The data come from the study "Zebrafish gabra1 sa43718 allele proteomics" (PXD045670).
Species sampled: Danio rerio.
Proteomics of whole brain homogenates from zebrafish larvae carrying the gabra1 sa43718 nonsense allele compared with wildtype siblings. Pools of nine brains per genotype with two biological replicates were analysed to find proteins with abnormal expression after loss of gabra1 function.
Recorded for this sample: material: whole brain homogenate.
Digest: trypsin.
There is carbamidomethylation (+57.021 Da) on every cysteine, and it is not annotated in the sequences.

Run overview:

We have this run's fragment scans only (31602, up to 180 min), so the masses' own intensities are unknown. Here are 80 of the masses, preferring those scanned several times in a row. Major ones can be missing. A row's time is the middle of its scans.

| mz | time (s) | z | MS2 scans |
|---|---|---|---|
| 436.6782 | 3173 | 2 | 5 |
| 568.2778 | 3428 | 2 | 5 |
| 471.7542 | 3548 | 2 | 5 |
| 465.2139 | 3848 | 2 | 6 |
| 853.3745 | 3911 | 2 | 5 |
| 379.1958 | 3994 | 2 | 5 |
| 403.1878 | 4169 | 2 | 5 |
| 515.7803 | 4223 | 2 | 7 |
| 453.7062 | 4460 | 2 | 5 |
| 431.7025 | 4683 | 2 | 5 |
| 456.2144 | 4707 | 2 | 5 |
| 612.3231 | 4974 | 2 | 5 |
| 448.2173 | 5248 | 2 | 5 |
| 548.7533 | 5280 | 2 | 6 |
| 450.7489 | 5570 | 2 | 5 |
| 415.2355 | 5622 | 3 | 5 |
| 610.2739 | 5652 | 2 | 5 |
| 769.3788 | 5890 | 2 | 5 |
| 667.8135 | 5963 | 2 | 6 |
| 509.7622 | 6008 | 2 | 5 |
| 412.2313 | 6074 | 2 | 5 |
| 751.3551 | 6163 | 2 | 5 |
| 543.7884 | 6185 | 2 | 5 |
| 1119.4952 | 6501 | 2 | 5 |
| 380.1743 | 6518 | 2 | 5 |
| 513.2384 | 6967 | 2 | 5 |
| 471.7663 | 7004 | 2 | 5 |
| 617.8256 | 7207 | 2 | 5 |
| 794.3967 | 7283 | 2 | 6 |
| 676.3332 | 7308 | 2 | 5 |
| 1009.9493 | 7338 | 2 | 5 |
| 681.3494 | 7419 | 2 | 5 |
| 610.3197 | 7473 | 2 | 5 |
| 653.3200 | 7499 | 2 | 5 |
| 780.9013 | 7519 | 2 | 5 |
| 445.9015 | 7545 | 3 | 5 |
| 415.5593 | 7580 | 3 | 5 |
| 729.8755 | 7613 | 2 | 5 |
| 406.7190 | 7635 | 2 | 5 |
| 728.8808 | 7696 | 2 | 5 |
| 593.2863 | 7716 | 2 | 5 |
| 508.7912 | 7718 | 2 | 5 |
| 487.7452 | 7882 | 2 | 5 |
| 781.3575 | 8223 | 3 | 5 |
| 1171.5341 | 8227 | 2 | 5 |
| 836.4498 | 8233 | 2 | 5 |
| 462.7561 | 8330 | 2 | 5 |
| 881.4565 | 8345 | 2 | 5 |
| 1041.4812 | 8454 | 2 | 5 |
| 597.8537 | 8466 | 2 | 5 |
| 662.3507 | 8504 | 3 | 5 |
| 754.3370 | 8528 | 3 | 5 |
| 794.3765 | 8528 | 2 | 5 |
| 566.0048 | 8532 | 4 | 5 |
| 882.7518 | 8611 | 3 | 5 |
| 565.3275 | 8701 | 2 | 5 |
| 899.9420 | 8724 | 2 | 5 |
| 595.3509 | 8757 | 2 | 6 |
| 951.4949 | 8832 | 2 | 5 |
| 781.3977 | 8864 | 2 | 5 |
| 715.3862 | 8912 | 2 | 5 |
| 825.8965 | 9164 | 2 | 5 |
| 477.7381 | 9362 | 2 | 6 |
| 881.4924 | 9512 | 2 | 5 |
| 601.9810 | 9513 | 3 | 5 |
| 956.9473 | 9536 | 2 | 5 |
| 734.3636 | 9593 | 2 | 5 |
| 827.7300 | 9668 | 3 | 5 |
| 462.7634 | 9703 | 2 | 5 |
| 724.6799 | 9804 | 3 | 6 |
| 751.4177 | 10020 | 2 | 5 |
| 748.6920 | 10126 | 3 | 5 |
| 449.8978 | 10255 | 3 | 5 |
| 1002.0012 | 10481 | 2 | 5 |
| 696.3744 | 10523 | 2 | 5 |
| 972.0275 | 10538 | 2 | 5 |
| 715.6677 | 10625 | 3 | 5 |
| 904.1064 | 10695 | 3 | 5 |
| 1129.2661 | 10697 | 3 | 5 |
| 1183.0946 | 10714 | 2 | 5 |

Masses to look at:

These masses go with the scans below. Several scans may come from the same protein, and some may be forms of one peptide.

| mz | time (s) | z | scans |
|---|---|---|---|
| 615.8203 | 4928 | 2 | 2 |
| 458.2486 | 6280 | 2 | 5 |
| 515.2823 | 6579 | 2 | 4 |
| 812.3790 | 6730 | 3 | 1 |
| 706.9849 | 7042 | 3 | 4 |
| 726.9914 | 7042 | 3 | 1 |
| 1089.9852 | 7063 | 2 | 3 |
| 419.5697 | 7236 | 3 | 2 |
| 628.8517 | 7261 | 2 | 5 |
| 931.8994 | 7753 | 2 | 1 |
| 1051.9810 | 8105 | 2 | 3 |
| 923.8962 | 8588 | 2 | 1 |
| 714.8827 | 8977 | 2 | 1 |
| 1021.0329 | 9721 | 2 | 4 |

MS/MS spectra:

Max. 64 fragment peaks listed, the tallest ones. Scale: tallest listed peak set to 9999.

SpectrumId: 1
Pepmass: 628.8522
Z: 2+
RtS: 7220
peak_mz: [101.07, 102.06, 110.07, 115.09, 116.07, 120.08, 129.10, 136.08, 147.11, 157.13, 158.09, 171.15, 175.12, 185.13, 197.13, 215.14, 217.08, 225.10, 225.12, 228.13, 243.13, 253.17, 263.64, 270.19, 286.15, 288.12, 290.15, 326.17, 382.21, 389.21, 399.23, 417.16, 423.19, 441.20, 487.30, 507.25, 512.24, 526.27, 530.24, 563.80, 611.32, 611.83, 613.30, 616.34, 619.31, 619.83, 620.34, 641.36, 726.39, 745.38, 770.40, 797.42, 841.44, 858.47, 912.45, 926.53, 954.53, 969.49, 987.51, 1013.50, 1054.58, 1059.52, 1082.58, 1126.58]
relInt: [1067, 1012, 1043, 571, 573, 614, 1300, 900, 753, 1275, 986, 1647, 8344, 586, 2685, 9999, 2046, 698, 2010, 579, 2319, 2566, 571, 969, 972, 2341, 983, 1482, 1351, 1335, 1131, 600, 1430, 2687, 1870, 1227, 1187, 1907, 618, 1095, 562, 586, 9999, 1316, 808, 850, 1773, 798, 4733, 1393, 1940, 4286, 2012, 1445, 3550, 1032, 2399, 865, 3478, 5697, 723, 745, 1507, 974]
Marked peaks:
  175.12 y1+
  987.51 y8+
  253.17 b2-NH3+
  954.53 b8+
  841.44 b7+
  770.40 b6+
  487.30 y4+
  620.34 p-NH3++
  1082.58 b9+
  858.47 y7+
  745.38 y6+
  382.21 b3-NH3+
  616.34 y5+
  563.80 y9-NH3++
  101.07 immonium Q
  926.53 a8+
  102.06 immonium E
  158.09 y1-NH3+
  1126.58 y9-NH3+
  286.15 y2-NH3+
  270.19 b2+
  969.49 y8-H2O+
  641.36 b5+
  1054.58 a9+
Call: IRELEEALQR (99%)
Source protein: Keratin 4 (krt4, F1QK60) (or a close relative)
Further peaks fit a co-eluting peptide: ELTDAISHVDR (2+), giving b2+ 243.13, y2+ 290.15, y3+ 389.21, y4+ 526.27, b5+ 530.24, y5+ 613.30, y6+ 726.39, y7+ 797.42, y8+ 912.45, y9+ 1013.50

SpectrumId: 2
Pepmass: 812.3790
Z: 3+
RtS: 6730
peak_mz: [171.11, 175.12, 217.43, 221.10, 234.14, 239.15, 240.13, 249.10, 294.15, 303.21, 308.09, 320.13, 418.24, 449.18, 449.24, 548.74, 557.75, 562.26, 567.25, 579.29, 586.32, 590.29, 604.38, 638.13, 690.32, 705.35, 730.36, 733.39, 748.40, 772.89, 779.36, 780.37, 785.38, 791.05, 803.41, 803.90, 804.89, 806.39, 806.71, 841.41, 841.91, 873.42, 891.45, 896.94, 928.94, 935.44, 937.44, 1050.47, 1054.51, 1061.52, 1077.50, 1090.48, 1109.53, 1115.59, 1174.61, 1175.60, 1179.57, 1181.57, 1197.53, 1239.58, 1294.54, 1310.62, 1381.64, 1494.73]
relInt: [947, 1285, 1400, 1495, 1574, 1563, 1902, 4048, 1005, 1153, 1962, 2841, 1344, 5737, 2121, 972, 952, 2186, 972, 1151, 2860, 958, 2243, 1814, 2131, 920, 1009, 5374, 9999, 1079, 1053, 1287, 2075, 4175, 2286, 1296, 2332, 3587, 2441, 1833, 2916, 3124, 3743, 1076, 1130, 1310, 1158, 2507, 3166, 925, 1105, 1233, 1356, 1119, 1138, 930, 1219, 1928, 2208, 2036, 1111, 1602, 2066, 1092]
Marked peaks:
  891.45 y8+
  806.39 p-H2O+++
  1054.51 y9+
  806.71 p-NH3+++
  804.89 y15-H2O++
  604.38 y5+
  1239.58 y11+
  240.13 b2-NH3+
  1310.62 y12+
  239.15 b2-H2O+
Call: QKFEEM[Oxidation]QSTAGQYGDDLRSTK (90%)
Source protein: Keratin 4 (krt4, F1QK60) (or a close relative)
Further peaks fit a co-eluting peptide: LGEEFDETTADDRK (2+), giving b2+ 171.11, y2+ 303.21, y3+ 418.24, y6+ 705.35, y8+ 935.44, y9+ 1050.47, y10+ 1197.53

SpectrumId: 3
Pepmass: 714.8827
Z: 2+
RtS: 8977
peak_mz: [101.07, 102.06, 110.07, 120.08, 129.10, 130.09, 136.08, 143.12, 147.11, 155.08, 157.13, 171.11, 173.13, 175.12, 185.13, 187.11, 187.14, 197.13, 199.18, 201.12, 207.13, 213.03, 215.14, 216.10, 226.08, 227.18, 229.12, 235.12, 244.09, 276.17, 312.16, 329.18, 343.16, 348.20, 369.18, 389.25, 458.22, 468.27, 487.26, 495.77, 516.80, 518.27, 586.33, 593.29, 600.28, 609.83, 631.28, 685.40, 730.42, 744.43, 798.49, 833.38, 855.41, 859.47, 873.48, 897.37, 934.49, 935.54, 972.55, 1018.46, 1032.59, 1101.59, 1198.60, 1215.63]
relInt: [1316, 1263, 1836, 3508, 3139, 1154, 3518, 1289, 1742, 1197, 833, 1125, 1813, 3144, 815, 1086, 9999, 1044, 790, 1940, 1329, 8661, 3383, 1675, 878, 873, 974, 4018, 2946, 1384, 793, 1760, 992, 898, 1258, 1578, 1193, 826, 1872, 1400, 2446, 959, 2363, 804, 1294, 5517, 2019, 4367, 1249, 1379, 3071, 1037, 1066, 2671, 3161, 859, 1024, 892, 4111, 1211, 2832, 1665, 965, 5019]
Marked peaks:
  129.10 y1-H2O+
  586.33 b5+
  487.26 b4+
  147.11 y1+
  101.07 immonium Q
  102.06 immonium E
  130.09 y1-NH3+
Call: SRKDVLQDPNEK (25%); KQRQIAEEEAAR (15%)
Source protein: PHD and RING finger domain-containing protein 1 isoform X1 (phrf1, A0AC58IYF6), if the peptide is right

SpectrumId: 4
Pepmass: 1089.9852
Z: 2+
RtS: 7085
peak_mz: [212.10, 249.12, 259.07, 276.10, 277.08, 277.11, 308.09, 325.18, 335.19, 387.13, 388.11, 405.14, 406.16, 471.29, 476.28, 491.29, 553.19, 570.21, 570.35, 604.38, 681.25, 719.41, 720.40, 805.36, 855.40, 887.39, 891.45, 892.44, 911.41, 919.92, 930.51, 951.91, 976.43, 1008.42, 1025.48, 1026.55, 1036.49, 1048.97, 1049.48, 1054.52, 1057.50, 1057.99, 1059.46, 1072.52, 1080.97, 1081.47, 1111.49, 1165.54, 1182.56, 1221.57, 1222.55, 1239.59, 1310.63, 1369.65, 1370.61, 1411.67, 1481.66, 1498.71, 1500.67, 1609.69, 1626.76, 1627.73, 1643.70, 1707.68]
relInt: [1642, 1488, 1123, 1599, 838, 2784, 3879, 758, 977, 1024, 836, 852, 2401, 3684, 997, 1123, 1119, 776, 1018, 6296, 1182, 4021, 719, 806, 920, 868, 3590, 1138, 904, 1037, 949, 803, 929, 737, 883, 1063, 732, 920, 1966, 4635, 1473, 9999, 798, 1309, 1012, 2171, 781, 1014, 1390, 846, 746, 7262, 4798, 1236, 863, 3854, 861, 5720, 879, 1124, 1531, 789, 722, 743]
Compared with scan 2, the neutral mass is about 256.16 Da lighter. Shared peaks include scan 2's y5+, y8+, y9+, y11+ and y12+.
Marked peaks:
  1057.99 p-CH4SO++
  1239.59 y11+
  604.38 y5+
  1498.71 y14+
  1310.63 y12+
  1054.52 y9+
  719.41 y6+
  1411.67 y13+
  891.45 y8+
  277.11 b2+
  406.16 b3+
  1081.47 p-NH3++
  276.10 M[Oxidation]Q internal
  1626.76 y15+
  249.12 a2+
  1182.56 y10+
  681.25 b5+
  259.07 EM[Oxidation]-H2O internal
  491.29 y4+
  553.19 b4+
  919.92 y17-CH4SO++
  1165.54 y10-NH3+
  1080.97 p-H2O++
  335.19 y3+
  887.39 y16++
  1481.66 y14-NH3+
  1221.57 y11-H2O+
  277.08 EM[Oxidation] internal
  805.36 y15-NH3++
  951.91 y17++
  1222.55 y11-NH3+
  1008.42 b18-NH3++
  1036.49 y9-H2O+
Call: FEEM[Oxidation]QSTAGQYGDDLRSTK (99%)
Source protein: Keratin 4 (krt4, F1QK60) (or a close relative)

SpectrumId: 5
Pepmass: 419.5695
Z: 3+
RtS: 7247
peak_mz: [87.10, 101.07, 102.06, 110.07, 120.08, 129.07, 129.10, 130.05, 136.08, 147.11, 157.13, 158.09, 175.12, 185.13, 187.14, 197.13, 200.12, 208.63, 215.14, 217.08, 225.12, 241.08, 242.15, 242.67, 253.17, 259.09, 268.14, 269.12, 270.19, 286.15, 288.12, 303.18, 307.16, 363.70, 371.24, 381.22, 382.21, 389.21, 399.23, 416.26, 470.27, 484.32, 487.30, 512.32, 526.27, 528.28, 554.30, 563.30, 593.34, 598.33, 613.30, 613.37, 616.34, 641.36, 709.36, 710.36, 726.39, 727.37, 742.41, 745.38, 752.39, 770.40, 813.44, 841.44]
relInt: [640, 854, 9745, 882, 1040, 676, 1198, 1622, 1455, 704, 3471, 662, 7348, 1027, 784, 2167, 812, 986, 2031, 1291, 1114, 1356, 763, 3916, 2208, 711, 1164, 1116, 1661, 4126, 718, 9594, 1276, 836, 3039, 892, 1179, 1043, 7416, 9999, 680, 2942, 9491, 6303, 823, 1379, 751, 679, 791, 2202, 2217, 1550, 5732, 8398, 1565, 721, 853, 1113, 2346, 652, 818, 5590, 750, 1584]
The same neutral mass as scan 1, in a different charge state and at about the same time. Recurring here: scan 1's b2+, b5+, b6+, b7+, y1+, y4+, y5+ and y6+.
Marked peaks:
  416.26 y3+
  102.06 immonium E
  303.18 y2+
  487.30 y4+
  641.36 b5+
  399.23 b3+
  175.12 y1+
  512.32 b4+
  616.34 y5+
  770.40 b6+
  286.15 y2-NH3+
  157.13 AL-CO internal
  371.24 a3+
  484.32 a4+
  742.41 a6+
  253.17 b2-NH3+
  598.33 y5-H2O+
  270.19 b2+
  841.44 b7+
  528.28 RELE internal
  241.08 EE-H2O internal
  382.21 b3-NH3+
  727.37 y6-H2O+
  185.13 AL internal
  208.63 y3++
  381.22 b3-H2O+
  101.07 immonium Q
  752.39 b6-H2O+
  200.12 b3++
  242.15 LQ internal
  813.44 a7+
  259.09 EE internal
  470.27 y4-NH3+
  563.30 y9-H2O++
  158.09 y1-NH3+
  745.38 y6+
Call: IRELEEALQR (99%)
Source protein: Keratin 4 (krt4, F1QK60) (or a close relative)
Further peaks fit a co-eluting peptide: ELTDAISHVDR (3+), giving y3+ 389.21, y4+ 526.27, y5+ 613.30, y6+ 726.39

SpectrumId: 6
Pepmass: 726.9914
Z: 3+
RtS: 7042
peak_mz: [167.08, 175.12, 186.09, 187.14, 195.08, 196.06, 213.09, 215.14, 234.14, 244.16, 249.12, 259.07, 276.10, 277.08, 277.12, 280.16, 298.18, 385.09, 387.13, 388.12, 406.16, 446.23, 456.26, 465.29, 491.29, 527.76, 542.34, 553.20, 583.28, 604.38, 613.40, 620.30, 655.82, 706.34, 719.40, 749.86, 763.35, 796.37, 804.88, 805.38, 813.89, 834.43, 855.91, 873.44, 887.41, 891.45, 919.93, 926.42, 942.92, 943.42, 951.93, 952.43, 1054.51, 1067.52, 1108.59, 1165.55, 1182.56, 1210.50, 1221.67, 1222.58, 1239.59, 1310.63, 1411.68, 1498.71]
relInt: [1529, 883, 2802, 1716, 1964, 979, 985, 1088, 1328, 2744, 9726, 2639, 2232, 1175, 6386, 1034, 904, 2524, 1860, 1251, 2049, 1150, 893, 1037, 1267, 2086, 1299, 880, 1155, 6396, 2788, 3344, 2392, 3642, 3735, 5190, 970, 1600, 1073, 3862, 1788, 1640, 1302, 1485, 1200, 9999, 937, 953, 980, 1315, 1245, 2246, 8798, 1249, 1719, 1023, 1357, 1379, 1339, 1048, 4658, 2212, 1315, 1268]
Same neutral mass as scan 4, at another charge. The peaks in common include that scan's y9+, y10+, y11+, y12+, y13+, y14+, y16++ and y17++.
Marked peaks:
  891.45 y8+
  249.12 a2+
  1054.51 y9+
  604.38 y5+
  277.12 b2+
  749.86 y14++
  1239.59 y11+
  805.38 y15-NH3++
  719.40 y6+
  706.34 y13++
  620.30 y11++
  259.07 EM[Oxidation]-H2O internal
  655.82 y12++
  952.43 y17++ iso1
  276.10 M[Oxidation]Q internal
  1310.63 y12+
  527.76 y9++
  406.16 b3+
  813.89 y15++
  834.43 y7+
  873.44 y8-H2O+
  1182.56 y10+
  943.42 y17-H2O++ iso1
  1411.68 y13+
  1498.71 y14+
  491.29 y4+
  951.93 y17++
  887.41 y16++
  277.08 EM[Oxidation] internal
  583.28 y10-NH3++
  446.23 y8++
  804.88 y15-H2O++
  1165.55 y10-NH3+
  942.92 y17-H2O++
  919.93 y17-CH4SO++
  553.20 b4+
Call: FEEM[Oxidation]QSTAGQYGDDLRSTK (99%)
Source protein: Keratin 4 (krt4, F1QK60) (or a close relative)

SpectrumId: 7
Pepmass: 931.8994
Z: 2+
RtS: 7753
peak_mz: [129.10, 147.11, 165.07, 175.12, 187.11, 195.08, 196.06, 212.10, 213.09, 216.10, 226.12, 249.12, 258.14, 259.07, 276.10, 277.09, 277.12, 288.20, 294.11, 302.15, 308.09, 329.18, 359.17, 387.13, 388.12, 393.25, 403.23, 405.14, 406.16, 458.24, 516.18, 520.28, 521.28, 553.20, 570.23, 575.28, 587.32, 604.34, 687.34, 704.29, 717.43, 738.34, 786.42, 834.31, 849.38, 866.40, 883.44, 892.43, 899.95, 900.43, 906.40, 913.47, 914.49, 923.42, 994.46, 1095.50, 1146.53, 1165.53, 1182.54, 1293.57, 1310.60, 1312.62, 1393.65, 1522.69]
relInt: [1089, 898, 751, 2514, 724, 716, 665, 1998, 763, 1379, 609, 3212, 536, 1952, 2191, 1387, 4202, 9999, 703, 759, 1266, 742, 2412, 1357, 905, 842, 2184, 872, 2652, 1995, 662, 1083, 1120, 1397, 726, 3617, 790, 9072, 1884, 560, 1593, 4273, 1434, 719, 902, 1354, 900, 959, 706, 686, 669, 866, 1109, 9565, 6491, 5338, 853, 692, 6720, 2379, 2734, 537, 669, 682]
Against scan 6, the neutral mass is about 316.17 Da lighter. The peaks in common include that scan's b2+, b3+ and b4+. Shifted by that mass: scan 6's y5+ to 288.20 (y2+ here), y6+ to 403.23 (y3+ here), y8+ to 575.28 (y5+ here), y9+ to 738.34 (y6+ here), y10+ to 866.40 (y7+ here).
Marked peaks:
  288.20 y2+
  923.42 y8+
  1182.54 y11+
  994.46 y9+
  1095.50 y10+
  738.34 y6+
  277.12 b2+
  575.28 y5+
  249.12 a2+
  1310.60 y12+
  406.16 b3+
  175.12 y1+
  1293.57 y12-NH3+
  276.10 M[Oxidation]Q internal
  403.23 y3+
  259.07 EM[Oxidation]-H2O internal
  553.20 b4+
  277.09 EM[Oxidation] internal
  216.10 QS internal
  387.13 EM[Oxidation]Q-H2O internal
  866.40 y7+
  405.14 EM[Oxidation]Q internal
  906.40 y8-NH3+
  704.29 b6-CH4SO+
Call: FEEM[Oxidation]QSTAGQYGDDLR (99%)
Source protein: Keratin 4 (krt4, F1QK60) (or a close relative)

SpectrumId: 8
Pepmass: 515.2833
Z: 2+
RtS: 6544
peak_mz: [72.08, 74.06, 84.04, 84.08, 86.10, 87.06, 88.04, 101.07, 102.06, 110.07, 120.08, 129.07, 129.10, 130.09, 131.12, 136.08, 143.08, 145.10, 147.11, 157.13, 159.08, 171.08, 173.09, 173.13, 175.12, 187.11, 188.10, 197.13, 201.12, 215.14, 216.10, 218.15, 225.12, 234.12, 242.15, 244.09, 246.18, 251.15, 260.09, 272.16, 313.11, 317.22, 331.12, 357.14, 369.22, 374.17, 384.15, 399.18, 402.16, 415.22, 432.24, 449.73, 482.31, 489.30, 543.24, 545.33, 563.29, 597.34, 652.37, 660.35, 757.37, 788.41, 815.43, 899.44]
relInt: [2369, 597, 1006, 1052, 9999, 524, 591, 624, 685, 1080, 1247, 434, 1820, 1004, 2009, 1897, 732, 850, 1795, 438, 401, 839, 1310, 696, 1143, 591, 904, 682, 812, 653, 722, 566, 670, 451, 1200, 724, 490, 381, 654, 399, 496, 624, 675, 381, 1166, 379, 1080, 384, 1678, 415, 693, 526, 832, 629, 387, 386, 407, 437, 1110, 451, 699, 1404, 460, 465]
Marked peaks:
  86.10 immonium L/I
  72.08 immonium V
  129.10 y1-H2O+
  147.11 y1+
  788.41 y7+
  242.15 b2+
  84.08 immonium K-NH3
  84.04 immonium E-H2O
  130.09 y1-NH3+
  432.24 y4+
  102.06 immonium E
  225.12 b2-NH3+
  101.07 immonium Q
  317.22 y3+
  88.04 immonium D
  449.73 y8-H2O++
  87.06 immonium N
  246.18 y2+
  899.44 y8-NH3+
  415.22 y4-NH3+
  545.33 y5+
Call: LQNEIDAVK (99%)
Source protein: Keratin 4 (krt4, F1QK60) (or a close relative)

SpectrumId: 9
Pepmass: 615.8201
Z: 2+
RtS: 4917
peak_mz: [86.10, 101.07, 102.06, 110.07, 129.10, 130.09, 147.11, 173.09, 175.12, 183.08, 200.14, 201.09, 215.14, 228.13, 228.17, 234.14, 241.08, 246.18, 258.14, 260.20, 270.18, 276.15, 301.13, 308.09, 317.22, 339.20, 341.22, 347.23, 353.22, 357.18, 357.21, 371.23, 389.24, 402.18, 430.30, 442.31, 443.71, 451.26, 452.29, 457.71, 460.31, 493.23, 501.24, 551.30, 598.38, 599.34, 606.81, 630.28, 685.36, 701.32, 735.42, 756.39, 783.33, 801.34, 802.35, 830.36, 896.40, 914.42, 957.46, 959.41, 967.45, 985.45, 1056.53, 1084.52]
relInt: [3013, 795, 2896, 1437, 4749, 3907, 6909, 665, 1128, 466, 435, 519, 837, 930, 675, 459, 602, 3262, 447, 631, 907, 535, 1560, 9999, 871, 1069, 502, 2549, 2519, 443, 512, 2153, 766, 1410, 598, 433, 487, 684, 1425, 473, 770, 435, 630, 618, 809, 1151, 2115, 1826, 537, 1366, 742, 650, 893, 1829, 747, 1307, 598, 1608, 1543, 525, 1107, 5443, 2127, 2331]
Marked peaks:
  147.11 y1+
  985.45 b9+
  129.10 y1-H2O+
  130.09 y1-NH3+
  246.18 y2+
  86.10 immonium L/I
  102.06 a1+
  1084.52 b10+
  1056.53 a10+
  606.81 p-H2O++
  801.34 b7+
  914.42 b8+
  957.46 a9+
  599.34 y6-NH3+
  967.45 b9-H2O+
  783.33 b7-H2O+
  317.22 y3+
  451.26 y8++
  228.17 y2-H2O+
  173.09 a2+
  551.30 y10++
  430.30 y4+
  896.40 b8-H2O+
  201.09 b2+
  457.71 b8++
  183.08 b2-H2O+
  493.23 b9++
Call: EAEERGELAVK (99%)
Source protein: Keratin 4 (krt4, F1QK60) (or a close relative)

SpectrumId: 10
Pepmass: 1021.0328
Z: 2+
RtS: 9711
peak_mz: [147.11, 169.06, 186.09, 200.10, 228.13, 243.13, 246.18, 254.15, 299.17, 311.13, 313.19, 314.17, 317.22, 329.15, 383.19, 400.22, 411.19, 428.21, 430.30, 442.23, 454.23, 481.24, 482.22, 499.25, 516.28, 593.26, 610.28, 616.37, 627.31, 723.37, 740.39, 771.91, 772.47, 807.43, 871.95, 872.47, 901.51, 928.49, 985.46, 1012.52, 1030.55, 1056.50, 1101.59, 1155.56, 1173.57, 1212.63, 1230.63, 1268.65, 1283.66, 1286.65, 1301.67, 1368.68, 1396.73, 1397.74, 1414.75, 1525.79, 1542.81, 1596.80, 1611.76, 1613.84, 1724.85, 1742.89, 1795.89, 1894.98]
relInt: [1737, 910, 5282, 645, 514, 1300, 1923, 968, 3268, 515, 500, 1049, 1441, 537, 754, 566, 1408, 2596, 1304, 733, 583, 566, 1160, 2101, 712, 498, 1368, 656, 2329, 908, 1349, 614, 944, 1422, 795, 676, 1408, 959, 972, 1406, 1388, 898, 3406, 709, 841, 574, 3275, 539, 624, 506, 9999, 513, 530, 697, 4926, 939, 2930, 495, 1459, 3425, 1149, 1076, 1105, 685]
Relative to scan 9, the neutral mass is about 810.43 Da heavier. The peaks in common include scan 9's y1+, y2+, y3+ and y4+. Moved by the same mass: that scan's b7+ to 1611.76 (b15+ here), b8+ to 1724.85 (b16+ here), b9+ to 1795.89 (b17+ here).
Marked peaks:
  1301.67 y12+
  186.09 b2+
  1414.75 y13+
  1613.84 y15+
  1101.59 y10+
  1230.63 y11+
  299.17 b3+
  1542.81 y14+
  428.21 b4+
  627.31 b6+
  499.25 b5+
  246.18 y2+
  147.11 y1+
  1611.76 b15+
  317.22 y3+
  807.43 y15++
  411.19 b4-NH3+
  901.51 y8+
  1012.52 p-NH3++
  1030.55 y9+
  610.28 b6-NH3+
  740.39 b7+
  430.30 y4+
  243.13 LE internal
  482.22 b5-NH3+
  1724.85 b16+
  1795.89 b17+
  1742.89 y16+
  314.17 LEA internal
  928.49 y17++
  772.47 y7+
  1525.79 y14-NH3+
  169.06 b2-NH3+
  723.37 b7-NH3+
  871.95 y16++
  442.23 LEAQ internal
  616.37 y6+
  200.10 AQ internal
  1283.66 y12-H2O+
  771.91 y14++
  1212.63 y11-H2O+
  481.24 b5-H2O+
  400.22 a4+
  329.15 EAQ internal
  311.13 EAQ-H2O internal
  228.13 NL internal
  313.19 AQI internal
Call: ANLEAQIAEAEERGELAVK (99%)
Source protein: Keratin 4 (krt4, F1QK60) (or a close relative)

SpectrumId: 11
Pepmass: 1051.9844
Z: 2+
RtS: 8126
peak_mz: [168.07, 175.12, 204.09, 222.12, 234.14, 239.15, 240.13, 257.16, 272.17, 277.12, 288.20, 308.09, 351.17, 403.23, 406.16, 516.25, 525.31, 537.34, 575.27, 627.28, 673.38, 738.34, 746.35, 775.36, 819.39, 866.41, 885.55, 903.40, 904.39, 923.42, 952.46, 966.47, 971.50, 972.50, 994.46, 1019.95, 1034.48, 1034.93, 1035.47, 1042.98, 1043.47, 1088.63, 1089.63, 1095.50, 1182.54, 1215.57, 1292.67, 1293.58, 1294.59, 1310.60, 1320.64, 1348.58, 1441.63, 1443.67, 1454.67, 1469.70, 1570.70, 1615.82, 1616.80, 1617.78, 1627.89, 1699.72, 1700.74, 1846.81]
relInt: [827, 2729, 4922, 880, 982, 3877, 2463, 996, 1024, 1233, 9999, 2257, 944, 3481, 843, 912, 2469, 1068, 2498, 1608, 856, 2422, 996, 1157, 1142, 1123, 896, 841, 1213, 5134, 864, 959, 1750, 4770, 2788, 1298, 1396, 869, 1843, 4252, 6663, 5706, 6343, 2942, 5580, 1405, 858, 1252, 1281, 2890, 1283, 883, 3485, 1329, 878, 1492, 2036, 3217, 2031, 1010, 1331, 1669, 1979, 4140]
Against scan 7, this peptide measures about 240.17 Da heavier. Shared peaks include scan 7's y5+, y6+, y7+, y8+, y9+, y10+, y11+ and y12+.
Marked peaks:
  288.20 y2+
  1043.47 p-NH3++
  1182.54 y11+
  923.42 y8+
  1042.98 p-H2O++
  1846.81 y16+
  239.15 b2-H2O+
  1441.63 y13+
  403.23 y3+
  1095.50 y10+
  1310.60 y12+
  994.46 y9+
  175.12 y1+
  575.27 y5+
  240.13 b2-NH3+
  738.34 y6+
  1570.70 y14+
  1700.74 b15+
  1699.72 y15+
  1294.59 y12-NH3+ iso1
  1293.58 y12-NH3+
  277.12 FE internal
  904.39 b7-NH3+
  866.41 y7+
  257.16 b2+
  516.25 b4-NH3+
  1348.58 b12-NH3+
  406.16 FEE internal
  903.40 b7-H2O+
Call: QKFEEMQSTAGQYGDDLR (90%)
Source protein: Keratin 4 (krt4, F1QK60) (or a close relative)

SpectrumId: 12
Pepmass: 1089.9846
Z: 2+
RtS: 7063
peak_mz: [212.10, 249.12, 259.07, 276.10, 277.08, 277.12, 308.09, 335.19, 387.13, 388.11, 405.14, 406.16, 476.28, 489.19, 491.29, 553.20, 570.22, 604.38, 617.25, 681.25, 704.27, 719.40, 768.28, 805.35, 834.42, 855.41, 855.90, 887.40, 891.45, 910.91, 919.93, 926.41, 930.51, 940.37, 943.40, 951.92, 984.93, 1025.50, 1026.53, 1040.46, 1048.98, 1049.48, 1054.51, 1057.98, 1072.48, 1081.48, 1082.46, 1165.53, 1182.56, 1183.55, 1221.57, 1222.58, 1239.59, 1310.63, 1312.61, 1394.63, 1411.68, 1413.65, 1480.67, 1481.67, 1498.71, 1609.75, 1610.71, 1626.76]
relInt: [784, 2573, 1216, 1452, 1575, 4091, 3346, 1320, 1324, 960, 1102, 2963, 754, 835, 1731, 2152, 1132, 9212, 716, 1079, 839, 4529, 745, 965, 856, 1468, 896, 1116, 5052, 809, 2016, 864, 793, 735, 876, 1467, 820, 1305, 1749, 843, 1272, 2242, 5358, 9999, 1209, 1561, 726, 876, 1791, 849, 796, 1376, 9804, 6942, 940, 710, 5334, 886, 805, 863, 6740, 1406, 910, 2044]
The same precursor as scan 4 and at about the same time. Shared peaks include that scan's y10+, y11+, y12+, y13+, y14+, y15+, y16++ and y17++.
Marked peaks:
  1057.98 p-CH4SO++
  1239.59 y11+
  604.38 y5+
  1310.63 y12+
  1498.71 y14+
  1054.51 y9+
  1411.68 y13+
  891.45 y8+
  719.40 y6+
  277.12 b2+
  406.16 b3+
  249.12 a2+
  553.20 b4+
  1626.76 y15+
  919.93 y17-CH4SO++
  1182.56 y10+
  491.29 y4+
  277.08 EM[Oxidation] internal
  1081.48 p-NH3++
  855.41 y16-CH4SO++
  951.92 y17++
  276.10 M[Oxidation]Q internal
  1609.75 y15-NH3+
  387.13 EM[Oxidation]Q-H2O internal
  335.19 y3+
  887.40 y16++
  405.14 EM[Oxidation]Q internal
  681.25 b5+
  943.40 y17-NH3++
  1481.67 y14-NH3+
  768.28 b6+
  940.37 b8+
  617.25 b5-CH4SO+
Call: FEEM[Oxidation]QSTAGQYGDDLRSTK (99%)
Source protein: Keratin 4 (krt4, F1QK60) (or a close relative)

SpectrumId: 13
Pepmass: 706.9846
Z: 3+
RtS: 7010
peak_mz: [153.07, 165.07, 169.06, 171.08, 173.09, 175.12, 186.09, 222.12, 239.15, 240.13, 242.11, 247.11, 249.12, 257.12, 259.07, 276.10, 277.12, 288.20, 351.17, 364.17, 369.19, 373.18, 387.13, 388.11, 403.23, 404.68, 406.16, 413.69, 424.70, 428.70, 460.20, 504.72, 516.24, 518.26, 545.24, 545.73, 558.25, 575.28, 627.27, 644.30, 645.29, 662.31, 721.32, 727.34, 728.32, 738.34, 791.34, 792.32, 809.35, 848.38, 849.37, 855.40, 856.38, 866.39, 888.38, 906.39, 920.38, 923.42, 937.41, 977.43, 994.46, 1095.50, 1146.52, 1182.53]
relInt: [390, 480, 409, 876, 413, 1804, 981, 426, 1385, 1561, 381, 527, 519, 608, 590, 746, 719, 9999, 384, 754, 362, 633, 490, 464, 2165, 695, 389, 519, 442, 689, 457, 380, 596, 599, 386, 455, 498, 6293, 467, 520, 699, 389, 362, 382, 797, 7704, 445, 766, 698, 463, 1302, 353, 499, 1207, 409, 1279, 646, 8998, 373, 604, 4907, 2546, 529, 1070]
Relative to scan 11, the neutral mass is about 15.98 Da heavier. Shared peaks include scan 11's y3+, y5+, y6+, y7+, y8+, y9+, y10+ and y11+.
Marked peaks:
  288.20 y2+
  923.42 y8+
  738.34 y6+
  575.28 y5+
  994.46 y9+
  1095.50 y10+
  403.23 y3+
  175.12 y1+
  240.13 b2-NH3+
  239.15 b2-H2O+
  849.37 y7-NH3+
  906.39 y8-NH3+
  866.39 y7+
  1182.53 y11+
  186.09 GQ internal
  792.32 b6-NH3+
  276.10 M[Oxidation]Q internal
  277.12 FE internal
  645.29 b5-NH3+
  809.35 b6+
  920.38 b7-NH3+
  257.12 AGQ internal
  977.43 y9-NH3+
  518.26 y4+
  516.24 b4-NH3+
  644.30 b5-H2O+
  249.12 FE-CO internal
  558.25 y5-NH3+
  627.27 b11++
  848.38 y7-H2O+
  460.20 b7-H2O++
  791.34 b6-H2O+
  424.70 y7-H2O++
  173.09 TA internal
  406.16 FEE internal
  662.31 b5+
  937.41 b7+
  721.32 y6-NH3+
Call: QKFEEM[Oxidation]QSTAGQYGDDLR (99%)
Source protein: Keratin 4 (krt4, F1QK60) (or a close relative)

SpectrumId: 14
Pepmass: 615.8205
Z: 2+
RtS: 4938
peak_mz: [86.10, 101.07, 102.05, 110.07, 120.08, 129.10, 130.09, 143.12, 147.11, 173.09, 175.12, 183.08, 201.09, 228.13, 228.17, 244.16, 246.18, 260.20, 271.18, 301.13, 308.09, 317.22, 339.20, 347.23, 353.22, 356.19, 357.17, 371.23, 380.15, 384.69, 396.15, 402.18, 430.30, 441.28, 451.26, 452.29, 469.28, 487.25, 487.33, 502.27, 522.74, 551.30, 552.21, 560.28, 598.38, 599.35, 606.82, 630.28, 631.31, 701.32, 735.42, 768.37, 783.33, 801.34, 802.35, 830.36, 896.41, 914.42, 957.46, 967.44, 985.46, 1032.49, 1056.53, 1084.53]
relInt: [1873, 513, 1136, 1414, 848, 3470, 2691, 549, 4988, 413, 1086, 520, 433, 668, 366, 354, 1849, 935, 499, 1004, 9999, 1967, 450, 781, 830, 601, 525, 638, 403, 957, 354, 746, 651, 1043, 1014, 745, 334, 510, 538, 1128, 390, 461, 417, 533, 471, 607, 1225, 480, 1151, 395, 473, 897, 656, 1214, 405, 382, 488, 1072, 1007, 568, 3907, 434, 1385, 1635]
The same precursor as scan 9 and at about the same time. The peaks in common include scan 9's b9+, b10+, y1+, y2+, y3+, y4+, y8++ and y10++.
Marked peaks:
  147.11 y1+
  985.46 b9+
  129.10 y1-H2O+
  130.09 y1-NH3+
  317.22 y3+
  86.10 immonium L/I
  246.18 y2+
  1084.53 b10+
  1056.53 a10+
  606.82 p-H2O++
  801.34 b7+
  102.05 a1+
  914.42 b8+
  451.26 y8++
  957.46 a9+
  783.33 b7-H2O+
  430.30 y4+
  967.44 b9-H2O+
  183.08 b2-H2O+
  896.41 b8-H2O+
  551.30 y10++
  201.09 b2+
  173.09 a2+
  228.17 y2-H2O+
Call: EAEERGELAVK (99%)
Source protein: Keratin 4 (krt4, F1QK60) (or a close relative)

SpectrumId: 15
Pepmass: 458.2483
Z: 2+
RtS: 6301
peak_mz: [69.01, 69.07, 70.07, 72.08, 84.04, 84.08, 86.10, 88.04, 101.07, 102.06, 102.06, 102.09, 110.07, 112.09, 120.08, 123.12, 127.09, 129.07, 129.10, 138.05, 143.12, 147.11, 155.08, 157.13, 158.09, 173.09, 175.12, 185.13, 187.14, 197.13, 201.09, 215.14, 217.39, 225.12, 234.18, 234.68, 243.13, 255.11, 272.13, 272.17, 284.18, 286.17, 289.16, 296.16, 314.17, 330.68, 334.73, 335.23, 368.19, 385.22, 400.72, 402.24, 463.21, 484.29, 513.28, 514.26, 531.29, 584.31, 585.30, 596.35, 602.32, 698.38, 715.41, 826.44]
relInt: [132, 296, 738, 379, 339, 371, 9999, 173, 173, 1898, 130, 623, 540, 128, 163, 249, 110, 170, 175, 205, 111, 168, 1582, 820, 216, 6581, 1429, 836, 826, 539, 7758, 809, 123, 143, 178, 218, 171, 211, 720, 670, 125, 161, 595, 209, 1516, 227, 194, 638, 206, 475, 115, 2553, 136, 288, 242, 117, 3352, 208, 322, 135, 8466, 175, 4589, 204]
Marked peaks:
  86.10 immonium L/I
  602.32 y5+
  201.09 b2+
  173.09 a2+
  715.41 y6+
  531.29 y4+
  402.24 y3+
  102.06 immonium E
  314.17 b3+
  175.12 y1+
  185.13 IA internal
  157.13 IA-CO internal
  215.14 EI-CO internal
  272.13 y2-NH3+
  289.16 y2+
  385.22 y3-NH3+
  84.04 immonium E-H2O
  585.30 y5-NH3+
  513.28 y4-H2O+
  158.09 y1-NH3+
  296.16 b3-H2O+
  584.31 y5-H2O+
  826.44 y7-H2O+
  698.38 y6-NH3+
  243.13 EI internal
  286.17 a3+
  225.12 EI-H2O internal
  112.09 immonium R-NH3
  514.26 y4-NH3+
Call: AEIAELNR (99%)
Source protein: Keratin 4 (krt4, F1QK60) (or a close relative)

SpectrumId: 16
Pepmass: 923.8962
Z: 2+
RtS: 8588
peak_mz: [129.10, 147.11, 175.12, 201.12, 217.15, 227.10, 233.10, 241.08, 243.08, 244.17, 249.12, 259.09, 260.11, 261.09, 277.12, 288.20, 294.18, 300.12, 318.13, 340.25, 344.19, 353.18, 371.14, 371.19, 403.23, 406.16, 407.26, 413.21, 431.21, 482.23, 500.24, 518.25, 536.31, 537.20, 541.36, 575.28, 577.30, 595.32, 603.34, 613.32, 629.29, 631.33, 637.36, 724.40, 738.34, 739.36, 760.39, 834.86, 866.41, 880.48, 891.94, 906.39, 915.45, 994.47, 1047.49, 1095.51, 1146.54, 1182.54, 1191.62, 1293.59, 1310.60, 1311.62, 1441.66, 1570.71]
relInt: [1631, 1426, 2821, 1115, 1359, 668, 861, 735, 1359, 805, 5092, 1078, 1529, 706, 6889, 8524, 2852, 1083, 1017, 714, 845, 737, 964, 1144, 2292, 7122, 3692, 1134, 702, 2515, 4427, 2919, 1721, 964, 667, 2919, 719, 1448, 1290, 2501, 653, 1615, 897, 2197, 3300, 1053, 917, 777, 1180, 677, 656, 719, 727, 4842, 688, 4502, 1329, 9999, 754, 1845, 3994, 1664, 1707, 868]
Against scan 7, this peptide measures about 16.01 Da lighter. Recurring here: that scan's y2+, y3+, y5+, y6+, y9+, y10+, y11+ and y12+. Shifted by that mass: that scan's b4+ to 537.20.
Marked peaks:
  1182.54 y11+
  288.20 y2+
  406.16 b3+
  277.12 b2+
  249.12 a2+
  994.47 y9+
  1095.51 y10+
  1310.60 y12+
  738.34 y6+
  575.28 y5+
  175.12 y1+
  403.23 y3+
  1441.66 y13+
  260.11 MQ internal
  243.08 EM-H2O internal
  259.09 EE internal
  537.20 b4+
  233.10 EM-CO internal
  241.08 EE-H2O internal
  906.39 y8-NH3+
  261.09 EM internal
Call: FEEMQSTAGQYGDDLR (99%)
Source protein: Keratin 4 (krt4, F1QK60) (or a close relative)

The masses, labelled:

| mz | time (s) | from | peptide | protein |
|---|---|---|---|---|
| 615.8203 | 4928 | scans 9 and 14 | EAEERGELAVK | krt4 (or a close relative) |
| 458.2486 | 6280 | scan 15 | AEIAELNR | krt4 (or a close relative) |
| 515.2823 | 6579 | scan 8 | LQNEIDAVK | krt4 (or a close relative) |
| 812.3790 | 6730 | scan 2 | QKFEEM[Oxidation]QSTAGQYGDDLRSTK | krt4 (or a close relative) |
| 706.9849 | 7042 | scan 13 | QKFEEM[Oxidation]QSTAGQYGDDLR | krt4 (or a close relative) |
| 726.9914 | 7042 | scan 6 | FEEM[Oxidation]QSTAGQYGDDLRSTK | krt4 (or a close relative) |
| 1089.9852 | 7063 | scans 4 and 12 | FEEM[Oxidation]QSTAGQYGDDLRSTK | krt4 (or a close relative) |
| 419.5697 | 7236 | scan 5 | IRELEEALQR | krt4 (or a close relative) |
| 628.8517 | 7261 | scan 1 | IRELEEALQR | krt4 (or a close relative) |
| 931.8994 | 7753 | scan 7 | FEEM[Oxidation]QSTAGQYGDDLR | krt4 (or a close relative) |
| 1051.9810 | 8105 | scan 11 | QKFEEMQSTAGQYGDDLR | krt4 (or a close relative) |
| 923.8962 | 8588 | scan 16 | FEEMQSTAGQYGDDLR | krt4 (or a close relative) |
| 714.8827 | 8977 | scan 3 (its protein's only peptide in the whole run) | SRKDVLQDPNEK (only a guess) | phrf1, if the peptide is right (rests on one peptide) |
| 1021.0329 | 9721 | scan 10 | ANLEAQIAEAEERGELAVK | krt4 (or a close relative) |

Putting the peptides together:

- Scans 1, 2, 4, 5, 6, 7, 8, 9, 10, 11, 12, 13, 14, 15 and 16: 9 peptides of Keratin 4 (krt4, F1QK60). These scans cover residues 307-335, 340-348, 352-370 and 376-385 of its 497 residues.